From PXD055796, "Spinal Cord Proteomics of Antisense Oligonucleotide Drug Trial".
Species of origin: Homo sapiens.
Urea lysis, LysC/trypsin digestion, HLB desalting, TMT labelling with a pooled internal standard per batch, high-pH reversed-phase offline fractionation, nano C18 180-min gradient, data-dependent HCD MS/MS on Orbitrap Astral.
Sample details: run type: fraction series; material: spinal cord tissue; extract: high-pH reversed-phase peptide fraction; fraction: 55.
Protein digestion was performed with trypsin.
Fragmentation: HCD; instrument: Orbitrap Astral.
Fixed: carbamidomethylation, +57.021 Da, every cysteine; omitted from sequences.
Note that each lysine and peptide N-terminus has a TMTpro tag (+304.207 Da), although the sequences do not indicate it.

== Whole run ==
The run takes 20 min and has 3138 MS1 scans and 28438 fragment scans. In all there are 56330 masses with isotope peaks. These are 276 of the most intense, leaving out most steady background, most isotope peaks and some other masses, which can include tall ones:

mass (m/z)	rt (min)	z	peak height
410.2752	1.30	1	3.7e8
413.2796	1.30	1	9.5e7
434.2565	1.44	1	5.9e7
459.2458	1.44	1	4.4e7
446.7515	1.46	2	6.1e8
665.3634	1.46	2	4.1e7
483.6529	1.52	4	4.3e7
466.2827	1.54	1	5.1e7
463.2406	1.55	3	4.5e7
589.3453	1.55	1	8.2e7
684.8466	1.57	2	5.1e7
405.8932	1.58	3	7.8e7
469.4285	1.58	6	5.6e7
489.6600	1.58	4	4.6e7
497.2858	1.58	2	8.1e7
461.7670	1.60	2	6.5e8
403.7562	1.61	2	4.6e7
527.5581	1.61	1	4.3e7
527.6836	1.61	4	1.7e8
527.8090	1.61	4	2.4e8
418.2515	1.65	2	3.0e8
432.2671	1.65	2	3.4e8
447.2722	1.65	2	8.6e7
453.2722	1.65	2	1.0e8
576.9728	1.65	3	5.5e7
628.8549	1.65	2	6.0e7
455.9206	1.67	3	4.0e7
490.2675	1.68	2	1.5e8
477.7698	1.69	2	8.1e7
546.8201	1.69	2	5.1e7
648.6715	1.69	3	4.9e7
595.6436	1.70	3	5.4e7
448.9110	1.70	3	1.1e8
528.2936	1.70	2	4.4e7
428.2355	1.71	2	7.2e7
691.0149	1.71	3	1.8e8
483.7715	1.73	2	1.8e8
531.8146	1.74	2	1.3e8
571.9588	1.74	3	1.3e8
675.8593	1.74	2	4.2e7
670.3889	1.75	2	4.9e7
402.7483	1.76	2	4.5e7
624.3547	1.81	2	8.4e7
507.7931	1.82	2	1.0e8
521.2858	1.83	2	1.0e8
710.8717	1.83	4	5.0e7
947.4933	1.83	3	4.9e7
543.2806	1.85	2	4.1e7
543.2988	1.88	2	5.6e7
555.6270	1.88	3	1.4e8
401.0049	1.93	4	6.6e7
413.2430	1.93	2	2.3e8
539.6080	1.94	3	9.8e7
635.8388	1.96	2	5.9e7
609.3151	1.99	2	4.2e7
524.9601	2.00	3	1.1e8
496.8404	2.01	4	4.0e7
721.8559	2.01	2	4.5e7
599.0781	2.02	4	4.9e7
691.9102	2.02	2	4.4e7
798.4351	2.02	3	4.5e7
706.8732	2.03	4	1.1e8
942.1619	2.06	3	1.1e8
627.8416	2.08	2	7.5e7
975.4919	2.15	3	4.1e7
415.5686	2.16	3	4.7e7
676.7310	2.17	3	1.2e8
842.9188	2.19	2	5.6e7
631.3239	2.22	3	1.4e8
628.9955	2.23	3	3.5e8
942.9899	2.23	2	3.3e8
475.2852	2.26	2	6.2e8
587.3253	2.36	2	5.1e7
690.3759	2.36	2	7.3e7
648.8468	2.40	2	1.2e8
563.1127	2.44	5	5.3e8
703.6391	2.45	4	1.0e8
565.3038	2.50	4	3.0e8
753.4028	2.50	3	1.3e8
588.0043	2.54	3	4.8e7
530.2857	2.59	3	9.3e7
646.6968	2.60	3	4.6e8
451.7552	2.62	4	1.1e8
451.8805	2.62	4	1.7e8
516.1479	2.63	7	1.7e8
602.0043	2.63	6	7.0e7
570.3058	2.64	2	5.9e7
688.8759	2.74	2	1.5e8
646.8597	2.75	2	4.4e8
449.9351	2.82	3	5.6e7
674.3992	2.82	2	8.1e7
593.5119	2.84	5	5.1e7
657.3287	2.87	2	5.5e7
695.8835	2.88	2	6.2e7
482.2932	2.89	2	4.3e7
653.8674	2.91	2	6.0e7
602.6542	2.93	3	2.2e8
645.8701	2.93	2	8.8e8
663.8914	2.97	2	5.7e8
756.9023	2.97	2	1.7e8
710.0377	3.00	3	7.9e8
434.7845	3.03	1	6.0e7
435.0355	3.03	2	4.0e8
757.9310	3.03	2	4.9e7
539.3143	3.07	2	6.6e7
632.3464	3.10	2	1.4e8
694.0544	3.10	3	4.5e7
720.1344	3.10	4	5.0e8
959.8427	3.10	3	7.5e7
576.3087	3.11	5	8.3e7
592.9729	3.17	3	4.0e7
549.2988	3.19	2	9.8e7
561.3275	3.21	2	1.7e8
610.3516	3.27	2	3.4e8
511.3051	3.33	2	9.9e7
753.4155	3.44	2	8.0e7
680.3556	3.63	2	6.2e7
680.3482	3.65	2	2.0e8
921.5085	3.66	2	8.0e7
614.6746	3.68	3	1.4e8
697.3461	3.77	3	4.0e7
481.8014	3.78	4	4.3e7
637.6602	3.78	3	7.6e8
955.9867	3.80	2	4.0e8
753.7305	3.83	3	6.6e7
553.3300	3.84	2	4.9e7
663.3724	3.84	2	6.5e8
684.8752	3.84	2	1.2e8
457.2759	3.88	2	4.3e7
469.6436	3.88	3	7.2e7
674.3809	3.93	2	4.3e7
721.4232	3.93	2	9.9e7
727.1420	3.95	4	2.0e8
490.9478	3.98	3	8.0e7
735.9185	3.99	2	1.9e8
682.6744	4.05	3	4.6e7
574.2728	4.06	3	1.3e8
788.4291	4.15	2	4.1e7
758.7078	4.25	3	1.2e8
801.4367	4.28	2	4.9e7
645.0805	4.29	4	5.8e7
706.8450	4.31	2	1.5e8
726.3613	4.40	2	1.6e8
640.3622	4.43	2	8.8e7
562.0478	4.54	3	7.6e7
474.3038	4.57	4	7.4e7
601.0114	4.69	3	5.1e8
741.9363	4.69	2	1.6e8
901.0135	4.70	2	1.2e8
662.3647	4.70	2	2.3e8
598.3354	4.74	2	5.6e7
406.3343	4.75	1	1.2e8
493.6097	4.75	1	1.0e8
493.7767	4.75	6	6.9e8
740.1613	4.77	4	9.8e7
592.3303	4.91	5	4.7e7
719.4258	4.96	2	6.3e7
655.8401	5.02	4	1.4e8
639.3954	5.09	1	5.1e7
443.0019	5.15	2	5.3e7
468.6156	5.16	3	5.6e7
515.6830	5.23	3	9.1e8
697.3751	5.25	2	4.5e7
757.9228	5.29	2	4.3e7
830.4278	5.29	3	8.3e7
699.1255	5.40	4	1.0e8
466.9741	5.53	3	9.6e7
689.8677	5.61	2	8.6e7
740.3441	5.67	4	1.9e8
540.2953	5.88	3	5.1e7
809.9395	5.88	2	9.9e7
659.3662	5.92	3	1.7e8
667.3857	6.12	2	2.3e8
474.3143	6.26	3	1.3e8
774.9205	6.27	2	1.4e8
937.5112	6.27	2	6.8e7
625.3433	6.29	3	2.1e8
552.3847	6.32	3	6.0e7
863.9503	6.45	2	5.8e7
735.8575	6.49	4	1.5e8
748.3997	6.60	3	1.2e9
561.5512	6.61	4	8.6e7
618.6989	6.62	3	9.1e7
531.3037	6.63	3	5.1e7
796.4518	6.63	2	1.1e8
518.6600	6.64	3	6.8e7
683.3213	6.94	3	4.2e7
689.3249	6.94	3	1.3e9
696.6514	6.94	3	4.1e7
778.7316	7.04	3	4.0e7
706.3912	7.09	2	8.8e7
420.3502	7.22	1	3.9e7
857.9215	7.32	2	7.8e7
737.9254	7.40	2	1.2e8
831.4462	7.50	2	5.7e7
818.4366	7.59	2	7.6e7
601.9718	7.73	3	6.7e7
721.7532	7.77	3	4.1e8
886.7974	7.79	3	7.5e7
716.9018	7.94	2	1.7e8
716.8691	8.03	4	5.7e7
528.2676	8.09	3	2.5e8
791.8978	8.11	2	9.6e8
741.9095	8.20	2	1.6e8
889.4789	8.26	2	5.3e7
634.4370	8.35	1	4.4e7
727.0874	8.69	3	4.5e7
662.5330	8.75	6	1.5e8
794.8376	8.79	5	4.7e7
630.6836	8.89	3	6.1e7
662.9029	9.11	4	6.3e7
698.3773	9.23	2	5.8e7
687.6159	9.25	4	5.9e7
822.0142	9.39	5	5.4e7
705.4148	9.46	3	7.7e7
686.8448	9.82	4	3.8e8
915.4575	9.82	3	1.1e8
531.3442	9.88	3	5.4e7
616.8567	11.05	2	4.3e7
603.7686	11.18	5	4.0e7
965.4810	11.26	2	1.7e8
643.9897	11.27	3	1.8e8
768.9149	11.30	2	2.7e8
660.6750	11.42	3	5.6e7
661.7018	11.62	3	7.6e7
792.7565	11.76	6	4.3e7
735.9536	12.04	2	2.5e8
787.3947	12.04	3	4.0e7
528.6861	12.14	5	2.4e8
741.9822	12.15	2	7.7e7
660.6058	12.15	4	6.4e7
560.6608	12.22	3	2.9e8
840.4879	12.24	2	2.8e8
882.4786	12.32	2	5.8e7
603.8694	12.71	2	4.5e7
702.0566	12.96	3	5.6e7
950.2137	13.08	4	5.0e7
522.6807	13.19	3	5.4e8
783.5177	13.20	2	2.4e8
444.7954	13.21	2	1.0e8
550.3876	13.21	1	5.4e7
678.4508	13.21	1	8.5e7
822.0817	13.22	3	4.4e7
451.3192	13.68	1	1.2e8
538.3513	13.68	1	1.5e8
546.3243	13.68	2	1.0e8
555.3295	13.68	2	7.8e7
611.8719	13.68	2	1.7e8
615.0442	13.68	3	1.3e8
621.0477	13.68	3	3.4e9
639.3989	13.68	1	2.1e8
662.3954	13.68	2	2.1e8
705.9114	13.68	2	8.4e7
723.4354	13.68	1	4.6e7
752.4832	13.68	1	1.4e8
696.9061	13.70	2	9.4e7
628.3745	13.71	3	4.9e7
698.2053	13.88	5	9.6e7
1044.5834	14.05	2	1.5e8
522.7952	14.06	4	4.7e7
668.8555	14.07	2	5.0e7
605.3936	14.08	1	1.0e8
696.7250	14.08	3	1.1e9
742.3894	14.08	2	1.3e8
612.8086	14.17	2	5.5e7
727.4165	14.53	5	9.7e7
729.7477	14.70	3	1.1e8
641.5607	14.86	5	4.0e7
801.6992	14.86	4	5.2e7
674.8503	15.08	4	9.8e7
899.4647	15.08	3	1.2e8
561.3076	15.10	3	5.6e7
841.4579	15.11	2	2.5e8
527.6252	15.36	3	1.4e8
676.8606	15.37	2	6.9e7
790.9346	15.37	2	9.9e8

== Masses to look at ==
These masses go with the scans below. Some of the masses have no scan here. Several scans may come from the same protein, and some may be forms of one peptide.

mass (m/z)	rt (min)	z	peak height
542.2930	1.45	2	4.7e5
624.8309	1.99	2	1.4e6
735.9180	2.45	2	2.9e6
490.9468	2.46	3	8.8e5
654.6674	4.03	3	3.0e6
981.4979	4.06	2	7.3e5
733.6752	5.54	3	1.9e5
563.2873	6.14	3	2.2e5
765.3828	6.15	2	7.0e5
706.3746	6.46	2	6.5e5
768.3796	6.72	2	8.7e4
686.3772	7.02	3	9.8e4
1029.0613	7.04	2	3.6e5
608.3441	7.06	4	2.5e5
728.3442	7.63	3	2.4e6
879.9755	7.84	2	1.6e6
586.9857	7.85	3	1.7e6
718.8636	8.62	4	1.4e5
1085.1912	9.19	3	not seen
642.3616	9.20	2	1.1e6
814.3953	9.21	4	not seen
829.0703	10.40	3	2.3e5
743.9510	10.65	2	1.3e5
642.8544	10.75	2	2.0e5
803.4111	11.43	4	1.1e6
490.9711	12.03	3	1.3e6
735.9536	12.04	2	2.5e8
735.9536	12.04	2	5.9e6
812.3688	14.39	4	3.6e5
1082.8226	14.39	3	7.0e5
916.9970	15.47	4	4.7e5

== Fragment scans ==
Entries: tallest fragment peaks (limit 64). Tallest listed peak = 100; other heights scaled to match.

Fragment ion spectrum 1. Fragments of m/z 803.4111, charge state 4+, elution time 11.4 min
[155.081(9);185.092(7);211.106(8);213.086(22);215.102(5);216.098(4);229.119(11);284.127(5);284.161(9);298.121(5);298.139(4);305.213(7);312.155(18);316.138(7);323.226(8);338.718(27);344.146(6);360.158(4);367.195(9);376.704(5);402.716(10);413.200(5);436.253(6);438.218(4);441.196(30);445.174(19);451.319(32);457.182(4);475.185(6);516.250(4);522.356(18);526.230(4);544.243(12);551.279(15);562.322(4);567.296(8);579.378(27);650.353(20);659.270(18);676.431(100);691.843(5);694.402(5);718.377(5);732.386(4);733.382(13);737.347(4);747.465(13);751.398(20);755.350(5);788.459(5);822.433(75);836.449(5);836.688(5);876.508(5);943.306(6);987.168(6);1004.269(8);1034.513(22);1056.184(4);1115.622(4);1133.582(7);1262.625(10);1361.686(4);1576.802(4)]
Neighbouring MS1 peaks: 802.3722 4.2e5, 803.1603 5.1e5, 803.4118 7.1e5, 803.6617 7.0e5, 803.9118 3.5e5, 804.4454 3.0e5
Leading candidate: MDVTAPDVEVSQPSMEVDVEAPGAK isolated at M+1 (near certain, 99%)
Protein: Protein AHNAK2 (AHNAK2, Q8IVF2)
Peak assignments: 155.081: int. PG | 185.092: int. PS | 211.106: int. VE-H2O | 213.086: int. PD | 215.102: int. DV | 216.098: int. SQ | 229.119: int. VE | 298.139: int. EAP | 305.213: cleaved tag | 312.155: int. PDV | 338.718: y4++ | 344.146: int. DVE | 360.158: int. MEV | 436.253: b1 | 441.196: int. PDVE | 445.174: int. PSME | 451.319: y1 | 475.185: int. MEVD | 522.356: y2 | 544.243: int. PSMEV | 551.279: b2 | 579.378: y3 | 650.353: b3 | 659.270: int. PSMEVD | 676.431: y4 | 733.382: b4-H2O | 747.465: y5 | 751.398: b4 | 822.433: b5 | 876.508: y6 | 1034.513: b7 | 1133.582: b8 | 1262.625: b9 | 1361.686: b10 | 1576.802: b12

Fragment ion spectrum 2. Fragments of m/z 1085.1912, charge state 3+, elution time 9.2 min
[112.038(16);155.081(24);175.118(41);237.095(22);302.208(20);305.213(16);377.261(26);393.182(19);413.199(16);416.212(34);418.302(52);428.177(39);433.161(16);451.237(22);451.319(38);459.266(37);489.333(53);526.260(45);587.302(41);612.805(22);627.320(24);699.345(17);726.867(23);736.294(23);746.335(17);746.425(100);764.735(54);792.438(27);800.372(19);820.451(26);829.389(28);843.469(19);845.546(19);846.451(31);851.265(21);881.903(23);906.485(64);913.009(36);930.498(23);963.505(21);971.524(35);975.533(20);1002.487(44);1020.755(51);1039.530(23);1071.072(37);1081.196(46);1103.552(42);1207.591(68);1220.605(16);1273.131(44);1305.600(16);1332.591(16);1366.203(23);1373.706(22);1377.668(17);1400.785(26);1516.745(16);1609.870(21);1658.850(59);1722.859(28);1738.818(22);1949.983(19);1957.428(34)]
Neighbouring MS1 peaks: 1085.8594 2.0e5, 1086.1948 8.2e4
Leading candidate: IAPCPSQDSLYSDPLDSTSAQAGEGVQR (very likely, 90%)
Protein: Docking protein 1 (DOK1, Q99704)
Peak assignments: 175.118: y1 | 305.213: cleaved tag | 413.199: int. SDPL | 418.302: b1 | 428.177: int. PSQD | 459.266: y4 | 489.333: b2 | 627.320: y6-H2O | 699.345: y7-NH3 | 746.425: b4 | 843.469: b5 | 930.498: b6 | 1002.487: y10 | 1103.552: y11 | 1305.600: y13 | 1373.706: b10 | 1738.818: b13

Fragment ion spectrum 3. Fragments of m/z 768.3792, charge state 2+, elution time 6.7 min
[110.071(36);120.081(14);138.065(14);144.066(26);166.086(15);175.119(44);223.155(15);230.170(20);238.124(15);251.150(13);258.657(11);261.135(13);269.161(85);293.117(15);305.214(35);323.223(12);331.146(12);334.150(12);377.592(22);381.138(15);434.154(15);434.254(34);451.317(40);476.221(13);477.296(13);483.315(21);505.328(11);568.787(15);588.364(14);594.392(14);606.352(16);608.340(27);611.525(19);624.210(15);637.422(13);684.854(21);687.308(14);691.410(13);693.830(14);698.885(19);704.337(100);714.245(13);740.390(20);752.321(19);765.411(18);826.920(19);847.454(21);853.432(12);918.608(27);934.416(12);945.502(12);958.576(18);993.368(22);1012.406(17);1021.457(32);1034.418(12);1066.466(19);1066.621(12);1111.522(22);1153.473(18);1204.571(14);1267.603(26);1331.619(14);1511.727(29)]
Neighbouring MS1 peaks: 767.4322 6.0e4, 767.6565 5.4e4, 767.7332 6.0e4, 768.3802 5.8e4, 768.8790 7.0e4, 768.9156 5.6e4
Leading candidate: SIMEECGGVHI (toss-up, 45%)
Protein: Vigilin (HDLBP, Q00341), if the peptide is right
Peak assignments: 110.071: H immonium | 251.150: y2-H2O | 269.161: y2 | 305.214: cleaved tag | 505.328: b2 | 693.830: b10-H2O++ | 765.411: b4 | 1111.522: b7 | 1267.603: b9

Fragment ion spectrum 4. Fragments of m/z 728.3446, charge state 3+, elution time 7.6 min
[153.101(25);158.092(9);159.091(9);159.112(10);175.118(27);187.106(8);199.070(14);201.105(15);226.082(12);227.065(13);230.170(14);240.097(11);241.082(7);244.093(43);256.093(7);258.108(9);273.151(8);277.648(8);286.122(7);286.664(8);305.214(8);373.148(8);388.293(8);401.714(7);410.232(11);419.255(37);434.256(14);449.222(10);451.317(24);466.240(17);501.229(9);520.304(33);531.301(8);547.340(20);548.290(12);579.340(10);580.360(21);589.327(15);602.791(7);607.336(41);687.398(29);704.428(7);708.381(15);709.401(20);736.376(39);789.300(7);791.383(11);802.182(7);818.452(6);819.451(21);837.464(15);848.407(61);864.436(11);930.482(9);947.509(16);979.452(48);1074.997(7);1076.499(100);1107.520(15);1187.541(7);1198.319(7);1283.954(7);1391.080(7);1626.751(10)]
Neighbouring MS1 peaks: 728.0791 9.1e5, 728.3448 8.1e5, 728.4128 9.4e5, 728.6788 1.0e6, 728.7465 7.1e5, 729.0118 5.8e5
Leading candidate: NTSEQDQPMGGWEMIR (near certain, 99%)
Protein: Lamin-B1 (LMNB1, P20700)
Peak assignments: 158.092: y1-NH3 | 159.091: W immonium | 175.118: y1 | 240.097: int. EQ-H2O | 244.093: int. QD | 258.108: int. EQ | 286.122: int. PMG | 305.214: cleaved tag | 373.148: int. GWE | 419.255: b1 | 520.304: b2 | 548.290: y4 | 579.340: a3 | 589.327: b3-H2O | 607.336: b3 | 708.381: a4 | 736.376: b4 | 791.383: y6 | 848.407: y7 | 864.436: b5 | 979.452: b6 | 1076.499: y9 | 1107.520: b7 | 1187.541: b8-NH3

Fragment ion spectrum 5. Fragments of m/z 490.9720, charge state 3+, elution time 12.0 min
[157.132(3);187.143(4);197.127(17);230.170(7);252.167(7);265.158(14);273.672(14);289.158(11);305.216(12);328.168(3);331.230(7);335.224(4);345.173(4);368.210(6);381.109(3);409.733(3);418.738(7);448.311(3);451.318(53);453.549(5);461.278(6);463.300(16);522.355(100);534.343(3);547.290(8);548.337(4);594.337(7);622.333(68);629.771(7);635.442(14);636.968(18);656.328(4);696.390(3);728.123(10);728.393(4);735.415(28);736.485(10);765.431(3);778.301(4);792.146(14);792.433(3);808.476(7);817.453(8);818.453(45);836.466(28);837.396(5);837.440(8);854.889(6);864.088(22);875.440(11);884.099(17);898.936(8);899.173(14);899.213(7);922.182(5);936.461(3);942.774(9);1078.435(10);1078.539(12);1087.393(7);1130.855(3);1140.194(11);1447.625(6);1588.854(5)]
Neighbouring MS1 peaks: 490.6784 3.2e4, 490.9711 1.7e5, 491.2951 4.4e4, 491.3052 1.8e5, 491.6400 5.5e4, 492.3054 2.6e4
Leading candidate: WMLTLAK (near certain, 98%)
Protein: 2',3'-cyclic-nucleotide 3'-phosphodiesterase (CNP, P09543)
Peak assignments: 451.318: y1 | 463.300: a1 | 522.355: y2 | 594.337: a2 | 622.333: b2 | 635.442: y3 | 735.415: b3 | 736.485: y4 | 818.453: b4-H2O | 836.466: b4

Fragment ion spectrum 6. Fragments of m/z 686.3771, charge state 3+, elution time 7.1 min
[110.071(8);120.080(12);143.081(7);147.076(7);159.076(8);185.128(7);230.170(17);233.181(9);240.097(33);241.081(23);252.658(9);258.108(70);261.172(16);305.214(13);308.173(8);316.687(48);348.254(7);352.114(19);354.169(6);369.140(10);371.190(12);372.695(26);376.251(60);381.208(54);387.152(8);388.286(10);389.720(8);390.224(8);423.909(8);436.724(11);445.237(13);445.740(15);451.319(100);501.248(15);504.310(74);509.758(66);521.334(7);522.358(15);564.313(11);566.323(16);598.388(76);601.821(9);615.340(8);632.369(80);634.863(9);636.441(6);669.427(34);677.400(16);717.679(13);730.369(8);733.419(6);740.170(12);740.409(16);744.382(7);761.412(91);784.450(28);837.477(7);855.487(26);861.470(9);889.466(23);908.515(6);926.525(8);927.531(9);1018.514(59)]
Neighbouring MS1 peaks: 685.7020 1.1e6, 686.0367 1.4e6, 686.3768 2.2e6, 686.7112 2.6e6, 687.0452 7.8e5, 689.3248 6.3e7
Leading candidate: AQQEQELAADAFK (near certain, 99%)
Protein: Glucosidase 2 subunit beta (PRKCSH, P14314)
Peak assignments: 120.080: F immonium | 143.081: int. AA | 185.128: int. LA | 240.097: int. QE-H2O | 258.108: int. QE | 305.214: cleaved tag | 348.254: a1 | 369.140: int. EQE-H2O | 371.190: int. QEL | 376.251: b1 | 387.152: int. EQE | 451.319: y1 | 504.310: b2 | 598.388: y2 | 615.340: b3-NH3 | 632.369: b3 | 669.427: y3 | 733.419: a4 | 744.382: b4-NH3 | 761.412: b4 | 784.450: y4 | 837.477: y5-H2O | 855.487: y5 | 861.470: a5 | 889.466: b5 | 908.515: y6-H2O | 926.525: y6 | 927.531: y6 isotope | 1018.514: b6

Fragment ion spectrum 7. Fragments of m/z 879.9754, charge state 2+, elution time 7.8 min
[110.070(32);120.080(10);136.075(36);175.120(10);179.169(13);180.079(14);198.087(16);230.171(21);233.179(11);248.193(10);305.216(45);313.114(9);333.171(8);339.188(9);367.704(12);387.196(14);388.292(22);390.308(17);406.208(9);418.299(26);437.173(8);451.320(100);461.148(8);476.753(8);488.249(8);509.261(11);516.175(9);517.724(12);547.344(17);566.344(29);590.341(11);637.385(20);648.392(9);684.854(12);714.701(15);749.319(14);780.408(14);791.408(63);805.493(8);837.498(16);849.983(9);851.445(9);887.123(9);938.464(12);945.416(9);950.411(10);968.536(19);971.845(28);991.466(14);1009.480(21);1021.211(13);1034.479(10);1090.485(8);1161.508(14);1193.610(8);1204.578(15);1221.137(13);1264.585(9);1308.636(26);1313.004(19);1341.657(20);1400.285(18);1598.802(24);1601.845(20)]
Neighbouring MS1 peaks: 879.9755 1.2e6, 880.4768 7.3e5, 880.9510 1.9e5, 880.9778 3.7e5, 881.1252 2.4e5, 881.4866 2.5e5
Leading candidate: LEEDMSLADK (near certain, 99%)
Protein: Protein AHNAK2 (AHNAK2, Q8IVF2)
Peak assignments: 305.216: cleaved tag | 390.308: a1 | 418.299: b1 | 451.320: y1 | 547.344: b2 | 566.344: y2 | 637.385: y3 | 648.392: a3 | 791.408: b4 | 837.498: y5 | 968.536: y6 | 991.466: b6-H2O | 1009.480: b6 | 1193.610: b8 | 1308.636: b9 | 1341.657: y9

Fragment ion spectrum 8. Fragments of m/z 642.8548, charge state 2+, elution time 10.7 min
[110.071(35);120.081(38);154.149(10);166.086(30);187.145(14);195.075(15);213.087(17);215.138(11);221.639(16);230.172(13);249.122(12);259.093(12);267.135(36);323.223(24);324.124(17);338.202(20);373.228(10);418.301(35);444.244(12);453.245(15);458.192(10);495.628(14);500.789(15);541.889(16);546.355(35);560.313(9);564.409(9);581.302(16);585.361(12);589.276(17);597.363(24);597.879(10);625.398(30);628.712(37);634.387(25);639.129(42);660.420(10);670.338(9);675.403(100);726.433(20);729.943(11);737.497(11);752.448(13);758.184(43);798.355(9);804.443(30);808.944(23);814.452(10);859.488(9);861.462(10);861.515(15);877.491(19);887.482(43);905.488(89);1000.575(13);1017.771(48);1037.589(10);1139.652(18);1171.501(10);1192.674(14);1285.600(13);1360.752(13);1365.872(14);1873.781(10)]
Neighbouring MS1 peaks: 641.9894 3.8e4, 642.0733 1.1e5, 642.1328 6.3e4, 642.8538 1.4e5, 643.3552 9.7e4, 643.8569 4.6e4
Leading candidate: LQEETITF (near certain, 99%)
Protein: Protein AHNAK2 (AHNAK2, Q8IVF2)
Peak assignments: 120.081: F immonium | 166.086: y1 | 249.122: y2-H2O | 267.135: y2 | 418.301: b1 | 546.355: b2 | 675.403: b3 | 804.443: b4 | 877.491: a5 | 887.482: b5-H2O | 905.488: b5 | 1000.575: b6-H2O

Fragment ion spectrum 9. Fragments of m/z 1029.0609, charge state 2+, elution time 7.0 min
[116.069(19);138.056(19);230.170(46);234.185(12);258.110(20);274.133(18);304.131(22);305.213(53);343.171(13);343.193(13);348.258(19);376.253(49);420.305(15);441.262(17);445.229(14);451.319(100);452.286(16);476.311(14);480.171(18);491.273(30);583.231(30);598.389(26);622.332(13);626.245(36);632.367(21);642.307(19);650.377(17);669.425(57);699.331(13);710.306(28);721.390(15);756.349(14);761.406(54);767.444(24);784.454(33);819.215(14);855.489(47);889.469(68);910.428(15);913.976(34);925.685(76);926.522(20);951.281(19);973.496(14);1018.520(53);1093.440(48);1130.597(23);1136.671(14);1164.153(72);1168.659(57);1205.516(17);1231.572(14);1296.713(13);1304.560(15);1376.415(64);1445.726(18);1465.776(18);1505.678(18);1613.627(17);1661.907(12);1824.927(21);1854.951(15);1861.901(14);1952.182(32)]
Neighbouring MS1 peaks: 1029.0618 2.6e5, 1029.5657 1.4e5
The same neutral mass as scan 6, in a different charge state and at about the same time. Shared peaks include scan 6's b5, b6, y1, y2, y3, y4, y5 and y6.
Leading candidate: AQQEQELAADAFK (near certain, 99%)
Protein: Glucosidase 2 subunit beta (PRKCSH, P14314)
Peak assignments: 258.110: int. AAD | 305.213: cleaved tag | 348.258: a1 | 376.253: b1 | 451.319: y1 | 476.311: a2 | 598.389: y2 | 632.367: b3 | 669.425: y3 | 761.406: b4 | 784.454: y4 | 855.489: y5 | 889.469: b5 | 926.522: y6 | 1018.520: b6 | 1168.659: y8 | 1296.713: y9

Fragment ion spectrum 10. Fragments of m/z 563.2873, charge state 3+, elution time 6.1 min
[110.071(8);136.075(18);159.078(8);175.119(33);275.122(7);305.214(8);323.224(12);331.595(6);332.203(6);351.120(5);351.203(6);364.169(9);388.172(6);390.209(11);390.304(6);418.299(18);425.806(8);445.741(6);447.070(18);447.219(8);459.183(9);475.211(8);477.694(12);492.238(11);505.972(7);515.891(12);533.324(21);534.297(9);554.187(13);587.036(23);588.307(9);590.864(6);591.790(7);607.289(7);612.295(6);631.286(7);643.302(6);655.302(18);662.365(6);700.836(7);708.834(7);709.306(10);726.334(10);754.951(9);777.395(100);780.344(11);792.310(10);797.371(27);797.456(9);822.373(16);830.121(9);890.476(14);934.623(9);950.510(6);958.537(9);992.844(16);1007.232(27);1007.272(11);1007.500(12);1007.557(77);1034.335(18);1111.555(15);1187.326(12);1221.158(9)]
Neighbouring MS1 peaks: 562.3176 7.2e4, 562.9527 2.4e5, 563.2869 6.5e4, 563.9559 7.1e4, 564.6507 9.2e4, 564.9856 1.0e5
Leading candidate: LDEDLAAYCRR isolated at M+2 (very likely, 90%)
Protein: 2',3'-cyclic-nucleotide 3'-phosphodiesterase (CNP, P09543)
Peak assignments: 136.075: Y immonium | 175.119: y1 | 305.214: cleaved tag | 390.304: a1 | 418.299: b1 | 533.324: b2 | 662.365: b3 | 777.395: b4 | 890.476: b5

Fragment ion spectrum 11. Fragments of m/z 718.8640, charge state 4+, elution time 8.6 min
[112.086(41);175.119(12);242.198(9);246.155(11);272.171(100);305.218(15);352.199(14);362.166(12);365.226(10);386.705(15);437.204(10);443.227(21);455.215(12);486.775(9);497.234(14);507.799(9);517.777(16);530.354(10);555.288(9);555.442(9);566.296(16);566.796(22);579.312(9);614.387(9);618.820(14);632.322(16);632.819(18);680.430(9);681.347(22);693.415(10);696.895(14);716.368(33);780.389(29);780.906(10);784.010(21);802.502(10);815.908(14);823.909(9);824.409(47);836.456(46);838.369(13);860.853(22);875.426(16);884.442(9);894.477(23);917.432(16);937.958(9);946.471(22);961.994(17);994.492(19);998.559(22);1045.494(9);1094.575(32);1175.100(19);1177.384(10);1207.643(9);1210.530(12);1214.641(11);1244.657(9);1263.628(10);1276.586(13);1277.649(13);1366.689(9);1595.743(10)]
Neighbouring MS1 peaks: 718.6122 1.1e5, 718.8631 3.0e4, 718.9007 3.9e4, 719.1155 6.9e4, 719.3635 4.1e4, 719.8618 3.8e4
Leading candidate: AEQDREVMPAQSMPLPTELGDPR isolated at M+1 (very likely, 90%)
Protein: Protein AHNAK2 (AHNAK2, Q8IVF2)
Peak assignments: 112.086: R-NH3 immonium | 175.119: y1 | 272.171: y2 | 566.796: b7++ | 632.322: b8++ | 632.819: b8++ isotope | 716.368: b10++ | 780.389: b11++ | 823.909: b12++ | 824.409: b12++ isotope | 884.442: y8 | 937.958: b14++ | 994.492: b15++ | 1094.575: y10 | 1263.628: b8

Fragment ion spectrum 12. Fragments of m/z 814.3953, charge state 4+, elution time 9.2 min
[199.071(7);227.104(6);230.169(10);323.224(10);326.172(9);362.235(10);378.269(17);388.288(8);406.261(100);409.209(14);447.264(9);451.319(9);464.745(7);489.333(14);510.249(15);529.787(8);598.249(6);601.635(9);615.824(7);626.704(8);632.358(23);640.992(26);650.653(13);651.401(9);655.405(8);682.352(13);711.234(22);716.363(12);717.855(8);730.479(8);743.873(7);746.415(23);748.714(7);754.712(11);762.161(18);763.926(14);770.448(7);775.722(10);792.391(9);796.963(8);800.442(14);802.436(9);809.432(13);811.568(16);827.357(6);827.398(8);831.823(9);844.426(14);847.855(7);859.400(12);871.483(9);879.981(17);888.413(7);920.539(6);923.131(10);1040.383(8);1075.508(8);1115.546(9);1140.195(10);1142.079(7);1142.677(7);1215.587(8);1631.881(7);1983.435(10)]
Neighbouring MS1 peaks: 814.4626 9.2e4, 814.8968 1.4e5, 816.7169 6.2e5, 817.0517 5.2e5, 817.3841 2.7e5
Leading candidate: IAPCPSQDSLYSDPLDSTSAQAGEGVQR isolated at M+1 (toss-up, 60%)
Protein: Docking protein 1 (DOK1, Q99704), if the peptide is right
Peak assignments: 489.333: b2 | 716.363: y7 | 746.415: b4 | 827.398: y8-NH3 | 844.426: y8 | 859.400: y17++

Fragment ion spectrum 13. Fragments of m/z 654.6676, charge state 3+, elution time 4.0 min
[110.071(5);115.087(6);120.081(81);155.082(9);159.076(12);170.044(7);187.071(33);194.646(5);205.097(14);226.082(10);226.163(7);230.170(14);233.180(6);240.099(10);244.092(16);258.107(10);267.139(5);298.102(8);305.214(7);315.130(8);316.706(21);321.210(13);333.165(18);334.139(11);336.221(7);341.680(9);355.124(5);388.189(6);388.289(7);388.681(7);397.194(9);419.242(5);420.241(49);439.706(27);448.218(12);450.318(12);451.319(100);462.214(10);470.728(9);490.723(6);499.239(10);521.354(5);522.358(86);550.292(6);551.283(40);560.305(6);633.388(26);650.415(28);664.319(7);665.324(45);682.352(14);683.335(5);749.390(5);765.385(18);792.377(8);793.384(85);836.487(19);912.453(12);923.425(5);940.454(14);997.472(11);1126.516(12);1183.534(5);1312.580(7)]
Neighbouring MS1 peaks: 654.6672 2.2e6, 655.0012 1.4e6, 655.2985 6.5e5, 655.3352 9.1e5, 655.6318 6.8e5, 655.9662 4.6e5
Leading candidate: DMNQFGEGEQAK (near certain, 99%)
Protein: Vigilin (HDLBP, Q00341)
Peak assignments: 120.081: F immonium | 159.076: int. GE-CO | 187.071: int. GE | 205.097: int. FG | 226.082: int. GEG-H2O | 226.163: y1++ | 240.099: int. EQ-H2O | 244.092: int. GEG | 258.107: int. EQ | 305.214: cleaved tag | 315.130: int. GEQ | 334.139: int. FGE | 420.241: b1 | 451.319: y1 | 522.358: y2 | 551.283: b2 | 633.388: y3-NH3 | 650.415: y3 | 665.324: b3 | 765.385: a4 | 793.384: b4 | 836.487: y5 | 912.453: a5 | 923.425: b5-NH3 | 940.454: b5 | 997.472: b6 | 1126.516: b7 | 1183.534: b8 | 1312.580: b9

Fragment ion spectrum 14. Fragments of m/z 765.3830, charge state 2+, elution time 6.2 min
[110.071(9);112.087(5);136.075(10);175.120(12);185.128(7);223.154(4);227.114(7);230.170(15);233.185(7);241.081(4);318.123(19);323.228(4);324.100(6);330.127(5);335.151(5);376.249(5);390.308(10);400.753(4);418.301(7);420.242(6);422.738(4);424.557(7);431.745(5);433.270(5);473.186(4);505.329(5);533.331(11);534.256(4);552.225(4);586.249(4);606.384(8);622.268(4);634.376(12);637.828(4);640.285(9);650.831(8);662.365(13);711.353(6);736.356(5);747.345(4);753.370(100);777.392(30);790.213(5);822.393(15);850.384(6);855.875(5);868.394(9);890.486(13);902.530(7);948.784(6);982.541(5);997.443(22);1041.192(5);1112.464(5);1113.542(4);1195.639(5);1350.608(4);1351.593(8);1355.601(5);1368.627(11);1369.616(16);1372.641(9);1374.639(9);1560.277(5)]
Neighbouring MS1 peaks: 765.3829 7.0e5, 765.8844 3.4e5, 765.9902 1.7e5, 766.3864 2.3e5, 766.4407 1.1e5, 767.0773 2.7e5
Leading candidate: LDEDLAAYCR (near certain, 99%)
Protein: 2',3'-cyclic-nucleotide 3'-phosphodiesterase (CNP, P09543)
Peak assignments: 112.087: R-NH3 immonium | 136.075: Y immonium | 175.120: y1 | 185.128: int. LA | 318.123: y2-NH3 | 324.100: int. YC | 335.151: y2 | 390.308: a1 | 418.301: b1 | 473.186: int. DEDL | 505.329: a2 | 533.331: b2 | 552.225: y4-NH3 | 634.376: a3 | 640.285: y5 | 662.365: b3 | 736.356: y6-NH3 | 753.370: y6 | 777.392: b4 | 850.384: y7-H2O | 868.394: y7 | 890.486: b5 | 997.443: y8 | 1112.464: y9 | 1195.639: b8

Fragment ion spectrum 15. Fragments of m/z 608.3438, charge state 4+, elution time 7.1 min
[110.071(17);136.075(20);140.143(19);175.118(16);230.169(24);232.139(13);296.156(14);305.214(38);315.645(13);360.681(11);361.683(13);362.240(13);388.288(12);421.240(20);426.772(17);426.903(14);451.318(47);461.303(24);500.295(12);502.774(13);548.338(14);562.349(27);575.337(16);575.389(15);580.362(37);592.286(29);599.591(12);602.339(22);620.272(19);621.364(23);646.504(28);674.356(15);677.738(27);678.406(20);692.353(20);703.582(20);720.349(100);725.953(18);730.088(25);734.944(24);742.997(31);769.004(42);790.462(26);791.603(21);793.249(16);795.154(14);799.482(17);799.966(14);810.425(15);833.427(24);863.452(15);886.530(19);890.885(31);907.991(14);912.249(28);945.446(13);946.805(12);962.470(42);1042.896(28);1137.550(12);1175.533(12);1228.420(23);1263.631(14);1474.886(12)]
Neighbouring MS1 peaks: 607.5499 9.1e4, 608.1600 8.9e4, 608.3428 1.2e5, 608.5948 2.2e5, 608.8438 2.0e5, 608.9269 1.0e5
Leading candidate: GDDQLELIKDDEK (near certain, 99%)
Protein: Isoform C1 of Heterogeneous nuclear ribonucleoproteins C1/C2 (HNRNPC, P07910-2) (or a close relative)
Peak assignments: 305.214: cleaved tag | 362.240: b1 | 451.318: y1 | 562.349: y2-H2O | 580.362: y2 | 592.286: b3 | 678.406: y6++ | 692.353: a4 | 720.349: b4 | 725.953: y7-H2O++ | 734.944: y7++ | 790.462: y8-H2O++ | 799.482: y8++ | 810.425: y4 | 833.427: b5 | 945.446: b6-NH3 | 962.470: b6

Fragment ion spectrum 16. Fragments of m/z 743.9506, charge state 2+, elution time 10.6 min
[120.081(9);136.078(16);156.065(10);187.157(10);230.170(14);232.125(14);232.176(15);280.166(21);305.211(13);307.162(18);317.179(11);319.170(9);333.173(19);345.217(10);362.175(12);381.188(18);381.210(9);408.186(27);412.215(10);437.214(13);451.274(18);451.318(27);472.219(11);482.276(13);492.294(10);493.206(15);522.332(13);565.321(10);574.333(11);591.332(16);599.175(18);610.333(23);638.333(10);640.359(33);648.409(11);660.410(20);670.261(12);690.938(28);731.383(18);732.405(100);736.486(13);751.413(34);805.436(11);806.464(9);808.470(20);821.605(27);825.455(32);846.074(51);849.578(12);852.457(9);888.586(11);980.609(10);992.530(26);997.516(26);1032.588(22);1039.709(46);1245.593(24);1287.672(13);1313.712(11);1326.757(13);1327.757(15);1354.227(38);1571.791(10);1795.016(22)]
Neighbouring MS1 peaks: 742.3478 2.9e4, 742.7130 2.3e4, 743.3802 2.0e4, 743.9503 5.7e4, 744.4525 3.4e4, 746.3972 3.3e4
Compared with scan 5, the neutral mass is about 15.99 Da heavier. Shared peaks include scan 5's y1 and y4. Moved by the same mass: scan 5's b2 to 638.333, b3 to 751.413, b4 to 852.457.
Leading candidate: WM[Oxidation]LTLAK (likely, 80%); alternatively W[Oxidation]MLTLAK (long shot, 10%)
The fragments leave the site open.
Protein: 2',3'-cyclic-nucleotide 3'-phosphodiesterase (CNP, P09543)
Peak assignments (first sequence): 305.211: cleaved tag | 451.318: y1 | 574.333: b2-CH4SO | 610.333: a2 | 638.333: b2 | 736.486: y4 | 751.413: b3 | 849.578: y5 | 852.457: b4

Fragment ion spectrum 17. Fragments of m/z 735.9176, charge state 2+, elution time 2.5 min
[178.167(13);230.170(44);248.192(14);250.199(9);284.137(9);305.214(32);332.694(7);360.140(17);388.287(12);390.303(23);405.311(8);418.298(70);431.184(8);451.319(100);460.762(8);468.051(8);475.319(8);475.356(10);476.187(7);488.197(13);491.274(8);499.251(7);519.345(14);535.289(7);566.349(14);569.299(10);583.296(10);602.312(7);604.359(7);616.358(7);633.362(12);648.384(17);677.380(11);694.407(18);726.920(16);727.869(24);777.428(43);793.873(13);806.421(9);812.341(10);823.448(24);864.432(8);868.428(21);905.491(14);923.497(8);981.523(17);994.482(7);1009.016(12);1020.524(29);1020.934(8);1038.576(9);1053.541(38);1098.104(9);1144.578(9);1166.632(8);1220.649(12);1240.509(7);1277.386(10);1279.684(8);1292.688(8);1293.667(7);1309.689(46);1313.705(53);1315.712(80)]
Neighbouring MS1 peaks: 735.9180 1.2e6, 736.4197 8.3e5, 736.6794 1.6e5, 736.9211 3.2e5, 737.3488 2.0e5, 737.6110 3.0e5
Leading candidate: ITEEQDK (near certain, 99%)
Protein: Protein AHNAK2 (AHNAK2, Q8IVF2)
Peak assignments: 305.214: cleaved tag | 360.140: int. TEE | 390.303: a1 | 418.298: b1 | 451.319: y1 | 488.197: int. TEEQ | 519.345: b2 | 566.349: y2 | 648.384: b3 | 677.380: y3-NH3 | 694.407: y3 | 726.920: parent-H2O++ | 777.428: b4 | 806.421: y4-NH3 | 823.448: y4 | 905.491: b5 | 1020.524: b6 | 1053.541: y6

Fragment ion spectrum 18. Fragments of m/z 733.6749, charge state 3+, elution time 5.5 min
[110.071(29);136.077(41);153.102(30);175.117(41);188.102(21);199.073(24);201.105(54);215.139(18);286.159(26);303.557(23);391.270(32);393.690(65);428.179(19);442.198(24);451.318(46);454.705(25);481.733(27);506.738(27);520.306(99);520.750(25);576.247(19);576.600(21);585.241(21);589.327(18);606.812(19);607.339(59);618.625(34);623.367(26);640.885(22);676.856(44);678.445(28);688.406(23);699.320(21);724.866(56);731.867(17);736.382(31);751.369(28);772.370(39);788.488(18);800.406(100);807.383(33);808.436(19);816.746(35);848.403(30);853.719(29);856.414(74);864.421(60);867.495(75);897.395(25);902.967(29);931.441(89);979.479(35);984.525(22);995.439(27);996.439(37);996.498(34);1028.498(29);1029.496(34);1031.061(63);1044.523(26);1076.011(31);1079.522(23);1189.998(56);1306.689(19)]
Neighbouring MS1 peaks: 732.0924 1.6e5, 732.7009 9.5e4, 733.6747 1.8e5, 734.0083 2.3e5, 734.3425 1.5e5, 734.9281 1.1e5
Compared with scan 4, the neutral mass is about 15.99 Da heavier. Shared peaks include that scan's b2, b3, b4, b5 and y1. Shifted by that mass: scan 4's y6 to 807.383.
Leading candidate: NTSEQDQPMGGWEM[Oxidation]IR (likely, 75%); alternatively NTSEQDQPM[Oxidation]GGWEMIR (long shot, 25%)
The fragments leave the site open.
Protein: Lamin-B1 (LMNB1, P20700)
Peak assignments (first sequence): 175.117: y1 | 391.270: a1 | 520.306: b2 | 589.327: b3-H2O | 607.339: b3 | 736.382: b4 | 800.406: y7-CH4SO | 807.383: y6 | 864.421: b5 | 931.441: y8-CH4SO | 979.479: b6 | 995.439: y8 | 1028.498: y9-CH4SO | 1029.496: y9-CH4SO isotope

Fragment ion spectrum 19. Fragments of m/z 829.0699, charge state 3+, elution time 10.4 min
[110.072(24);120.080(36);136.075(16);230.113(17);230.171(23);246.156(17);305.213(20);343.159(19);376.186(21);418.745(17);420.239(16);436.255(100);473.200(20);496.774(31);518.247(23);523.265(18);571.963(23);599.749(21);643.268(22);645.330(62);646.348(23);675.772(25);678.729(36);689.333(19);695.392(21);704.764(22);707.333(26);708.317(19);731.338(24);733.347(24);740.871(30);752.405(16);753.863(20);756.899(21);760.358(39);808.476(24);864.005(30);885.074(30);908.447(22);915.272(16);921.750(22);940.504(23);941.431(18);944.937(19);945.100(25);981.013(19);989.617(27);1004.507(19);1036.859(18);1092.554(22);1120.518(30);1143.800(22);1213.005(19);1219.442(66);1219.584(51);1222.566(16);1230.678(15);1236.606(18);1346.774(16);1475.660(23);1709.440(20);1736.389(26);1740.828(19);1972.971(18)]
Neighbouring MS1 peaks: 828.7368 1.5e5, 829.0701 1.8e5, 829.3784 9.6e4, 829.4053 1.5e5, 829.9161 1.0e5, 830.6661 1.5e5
Leading candidate: MPPYDEQTQAFIDAAQEAR (very likely, 90%)
Protein: Glucosidase 2 subunit beta (PRKCSH, P14314)
Peak assignments: 120.080: F immonium | 136.075: Y immonium | 246.156: y2 | 305.213: cleaved tag | 376.186: int. FID | 436.255: b1 | 473.200: int. PPYD | 645.330: y6 | 760.358: y7 | 908.447: b5

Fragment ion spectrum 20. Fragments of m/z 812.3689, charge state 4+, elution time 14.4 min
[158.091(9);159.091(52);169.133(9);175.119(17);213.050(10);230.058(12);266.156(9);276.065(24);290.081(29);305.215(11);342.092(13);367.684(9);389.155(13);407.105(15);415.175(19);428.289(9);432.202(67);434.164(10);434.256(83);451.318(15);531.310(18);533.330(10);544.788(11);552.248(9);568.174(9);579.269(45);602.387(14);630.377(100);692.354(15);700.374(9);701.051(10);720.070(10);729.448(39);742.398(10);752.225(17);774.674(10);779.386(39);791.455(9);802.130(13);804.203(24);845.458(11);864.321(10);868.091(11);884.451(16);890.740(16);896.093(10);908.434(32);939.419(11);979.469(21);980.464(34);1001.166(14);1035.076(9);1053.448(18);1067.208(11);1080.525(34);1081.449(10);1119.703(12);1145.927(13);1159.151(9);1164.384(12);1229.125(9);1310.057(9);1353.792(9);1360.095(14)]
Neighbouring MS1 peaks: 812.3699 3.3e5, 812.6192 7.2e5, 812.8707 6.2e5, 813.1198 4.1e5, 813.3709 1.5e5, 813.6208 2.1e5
Leading candidate: EPVVNDEMCDVCEVWTAESLFPCR (near certain, 99%)
Protein: PHD finger protein 24 (PHF24, Q9UPV7)
Peak assignments: 158.091: y1-NH3 | 159.091: W immonium | 175.119: y1 | 276.065: int. CD | 290.081: int. CE | 305.215: cleaved tag | 407.105: int. MCD | 415.175: y3-NH3 | 432.202: y3 | 434.256: b1 | 531.310: b2 | 579.269: y4 | 602.387: a3 | 630.377: b3 | 692.354: y5 | 729.448: b4 | 779.386: y6 | 908.434: y7 | 979.469: y8 | 1080.525: y9

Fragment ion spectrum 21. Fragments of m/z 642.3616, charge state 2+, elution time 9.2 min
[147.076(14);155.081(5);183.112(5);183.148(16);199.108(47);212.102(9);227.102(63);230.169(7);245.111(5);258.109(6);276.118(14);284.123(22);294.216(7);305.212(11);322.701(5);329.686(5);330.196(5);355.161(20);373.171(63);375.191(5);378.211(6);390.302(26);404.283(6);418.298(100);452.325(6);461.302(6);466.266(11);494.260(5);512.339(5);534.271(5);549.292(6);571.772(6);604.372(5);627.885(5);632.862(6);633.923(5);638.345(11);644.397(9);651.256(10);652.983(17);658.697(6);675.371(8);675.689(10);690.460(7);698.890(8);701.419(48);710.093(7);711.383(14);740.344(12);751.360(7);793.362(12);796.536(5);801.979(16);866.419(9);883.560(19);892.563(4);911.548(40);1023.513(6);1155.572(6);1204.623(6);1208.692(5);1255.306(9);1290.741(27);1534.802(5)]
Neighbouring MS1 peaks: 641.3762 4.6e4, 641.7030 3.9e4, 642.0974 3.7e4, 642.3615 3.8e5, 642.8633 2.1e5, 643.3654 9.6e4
Leading candidate: LPEGPLPEGA (near certain, 99%)
Protein: Protein AHNAK2 (AHNAK2, Q8IVF2)
Peak assignments: 147.076: y2 | 155.081: int. GP | 199.108: int. PE-CO | 227.102: int. PE | 258.109: y3-H2O | 276.118: y3 | 284.123: int. PEG | 305.212: cleaved tag | 355.161: y4-H2O | 373.171: y4 | 390.302: a1 | 418.298: b1 | 494.260: int. PEGPL | 644.397: b3 | 701.419: b4 | 751.360: y8-H2O | 866.419: y9 | 883.560: a6 | 911.548: b6

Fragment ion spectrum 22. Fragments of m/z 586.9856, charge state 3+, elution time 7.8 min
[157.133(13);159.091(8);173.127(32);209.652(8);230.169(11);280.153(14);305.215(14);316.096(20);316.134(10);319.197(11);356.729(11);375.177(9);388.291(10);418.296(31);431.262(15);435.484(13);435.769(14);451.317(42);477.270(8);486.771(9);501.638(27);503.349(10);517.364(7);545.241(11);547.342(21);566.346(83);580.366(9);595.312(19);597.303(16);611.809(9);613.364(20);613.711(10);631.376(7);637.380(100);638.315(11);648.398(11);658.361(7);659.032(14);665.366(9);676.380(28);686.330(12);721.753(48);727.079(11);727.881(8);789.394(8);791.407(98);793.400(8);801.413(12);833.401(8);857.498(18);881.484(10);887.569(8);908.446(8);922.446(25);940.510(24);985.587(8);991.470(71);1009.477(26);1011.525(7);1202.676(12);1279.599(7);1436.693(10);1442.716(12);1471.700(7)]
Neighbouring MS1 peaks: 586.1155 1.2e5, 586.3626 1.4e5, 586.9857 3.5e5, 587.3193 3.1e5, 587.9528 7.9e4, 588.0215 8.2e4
The same neutral mass as scan 7, at another charge and at about the same time. Shared peaks include that scan's b1, b2, b4, b6, y1, y2 and y3.
Leading candidate: LEEDMSLADK (near certain, 99%)
Protein: Protein AHNAK2 (AHNAK2, Q8IVF2)
Peak assignments: 305.215: cleaved tag | 319.197: y3++ | 418.296: b1 | 451.317: y1 | 547.342: b2 | 566.346: y2 | 637.380: y3 | 676.380: b3 | 791.407: b4 | 922.446: b5 | 991.470: b6-H2O | 1009.477: b6

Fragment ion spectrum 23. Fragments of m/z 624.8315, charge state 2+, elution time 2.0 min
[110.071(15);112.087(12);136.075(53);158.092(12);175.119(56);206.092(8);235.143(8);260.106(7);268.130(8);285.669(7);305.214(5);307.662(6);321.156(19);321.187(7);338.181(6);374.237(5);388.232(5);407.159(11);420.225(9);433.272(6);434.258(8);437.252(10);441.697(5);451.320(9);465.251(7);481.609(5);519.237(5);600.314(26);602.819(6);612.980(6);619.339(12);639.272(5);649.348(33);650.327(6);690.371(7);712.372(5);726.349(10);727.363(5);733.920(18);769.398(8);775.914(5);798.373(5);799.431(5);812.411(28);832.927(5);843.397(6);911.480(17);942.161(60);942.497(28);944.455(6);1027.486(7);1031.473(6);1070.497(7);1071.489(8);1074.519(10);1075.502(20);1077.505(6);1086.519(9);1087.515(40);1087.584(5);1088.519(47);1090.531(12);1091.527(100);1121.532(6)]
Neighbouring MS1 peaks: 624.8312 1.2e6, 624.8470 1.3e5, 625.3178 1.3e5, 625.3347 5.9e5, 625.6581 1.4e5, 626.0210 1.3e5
Leading candidate: TNEYVYR (near certain, 98%)
Protein: Glucosidase 2 subunit beta (PRKCSH, P14314)
Peak assignments: 112.087: R-NH3 immonium | 136.075: Y immonium | 158.092: y1-NH3 | 175.119: y1 | 305.214: cleaved tag | 321.156: y2-NH3 | 338.181: y2 | 407.159: int. NEY | 420.225: y3-NH3 | 437.252: y3 | 600.314: y4 | 649.348: b3 | 812.411: b4 | 843.397: y6 | 911.480: b5

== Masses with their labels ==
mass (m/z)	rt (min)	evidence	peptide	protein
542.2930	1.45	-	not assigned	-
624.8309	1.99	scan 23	TNEYVYR	PRKCSH
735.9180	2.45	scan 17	ITEEQDK	AHNAK2
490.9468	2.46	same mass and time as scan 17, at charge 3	ITEEQDK	AHNAK2
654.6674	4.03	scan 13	DMNQFGEGEQAK	HDLBP
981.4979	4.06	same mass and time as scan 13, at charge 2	DMNQFGEGEQAK	HDLBP
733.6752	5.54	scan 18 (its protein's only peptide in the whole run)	NTSEQDQPMGGWEM[Oxidation]IR (site uncertain)	LMNB1 (rests on one peptide)
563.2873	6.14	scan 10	LDEDLAAYCRR isolated at M+2	CNP
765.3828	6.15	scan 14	LDEDLAAYCR	CNP
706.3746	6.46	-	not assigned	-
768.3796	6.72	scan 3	SIMEECGGVHI (only a guess)	HDLBP, if the peptide is right
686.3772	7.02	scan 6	AQQEQELAADAFK	PRKCSH
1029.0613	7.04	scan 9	AQQEQELAADAFK	PRKCSH
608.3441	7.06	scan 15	GDDQLELIKDDEK	HNRNPC (or a close relative)
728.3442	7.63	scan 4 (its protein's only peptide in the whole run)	NTSEQDQPMGGWEMIR	LMNB1 (rests on one peptide)
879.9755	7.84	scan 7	LEEDMSLADK	AHNAK2
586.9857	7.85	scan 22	LEEDMSLADK	AHNAK2
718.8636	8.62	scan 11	AEQDREVMPAQSMPLPTELGDPR isolated at M+1	AHNAK2
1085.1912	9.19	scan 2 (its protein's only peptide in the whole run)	IAPCPSQDSLYSDPLDSTSAQAGEGVQR	DOK1 (rests on one peptide)
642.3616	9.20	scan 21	LPEGPLPEGA	AHNAK2
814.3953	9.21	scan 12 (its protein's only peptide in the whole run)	IAPCPSQDSLYSDPLDSTSAQAGEGVQR isolated at M+1 (uncertain)	DOK1, if the peptide is right (rests on one peptide)
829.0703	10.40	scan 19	MPPYDEQTQAFIDAAQEAR	PRKCSH
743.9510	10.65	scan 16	WM[Oxidation]LTLAK (site uncertain)	CNP
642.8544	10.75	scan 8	LQEETITF	AHNAK2
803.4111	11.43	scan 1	MDVTAPDVEVSQPSMEVDVEAPGAK isolated at M+1	AHNAK2
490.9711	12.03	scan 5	WMLTLAK	CNP
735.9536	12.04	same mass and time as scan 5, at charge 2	WMLTLAK	CNP
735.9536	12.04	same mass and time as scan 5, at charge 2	WMLTLAK	CNP
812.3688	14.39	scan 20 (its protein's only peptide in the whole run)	EPVVNDEMCDVCEVWTAESLFPCR	PHF24 (rests on one peptide)
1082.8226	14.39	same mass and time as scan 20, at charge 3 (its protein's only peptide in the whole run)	EPVVNDEMCDVCEVWTAESLFPCR	PHF24 (rests on one peptide)
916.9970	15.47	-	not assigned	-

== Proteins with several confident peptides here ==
- Scans 1, 7, 8, 11, 17, 21 and 22: 6 peptides of Protein AHNAK2 (AHNAK2, Q8IVF2). These scans cover residues 381-403, 565-571, 743-752, 1475-1484, 3260-3284 and 5726-5733 of its 5795 residues.
- Scans 5, 10, 14 and 16: 3 peptides of 2',3'-cyclic-nucleotide 3'-phosphodiesterase (CNP, P09543). These scans cover residues 103-113 and 380-386 of its 421 residues.
- Scans 6, 9, 19 and 23: 3 peptides of Glucosidase 2 subunit beta (PRKCSH, P14314). These scans cover residues 207-219, 356-374 and 420-426 of its 528 residues.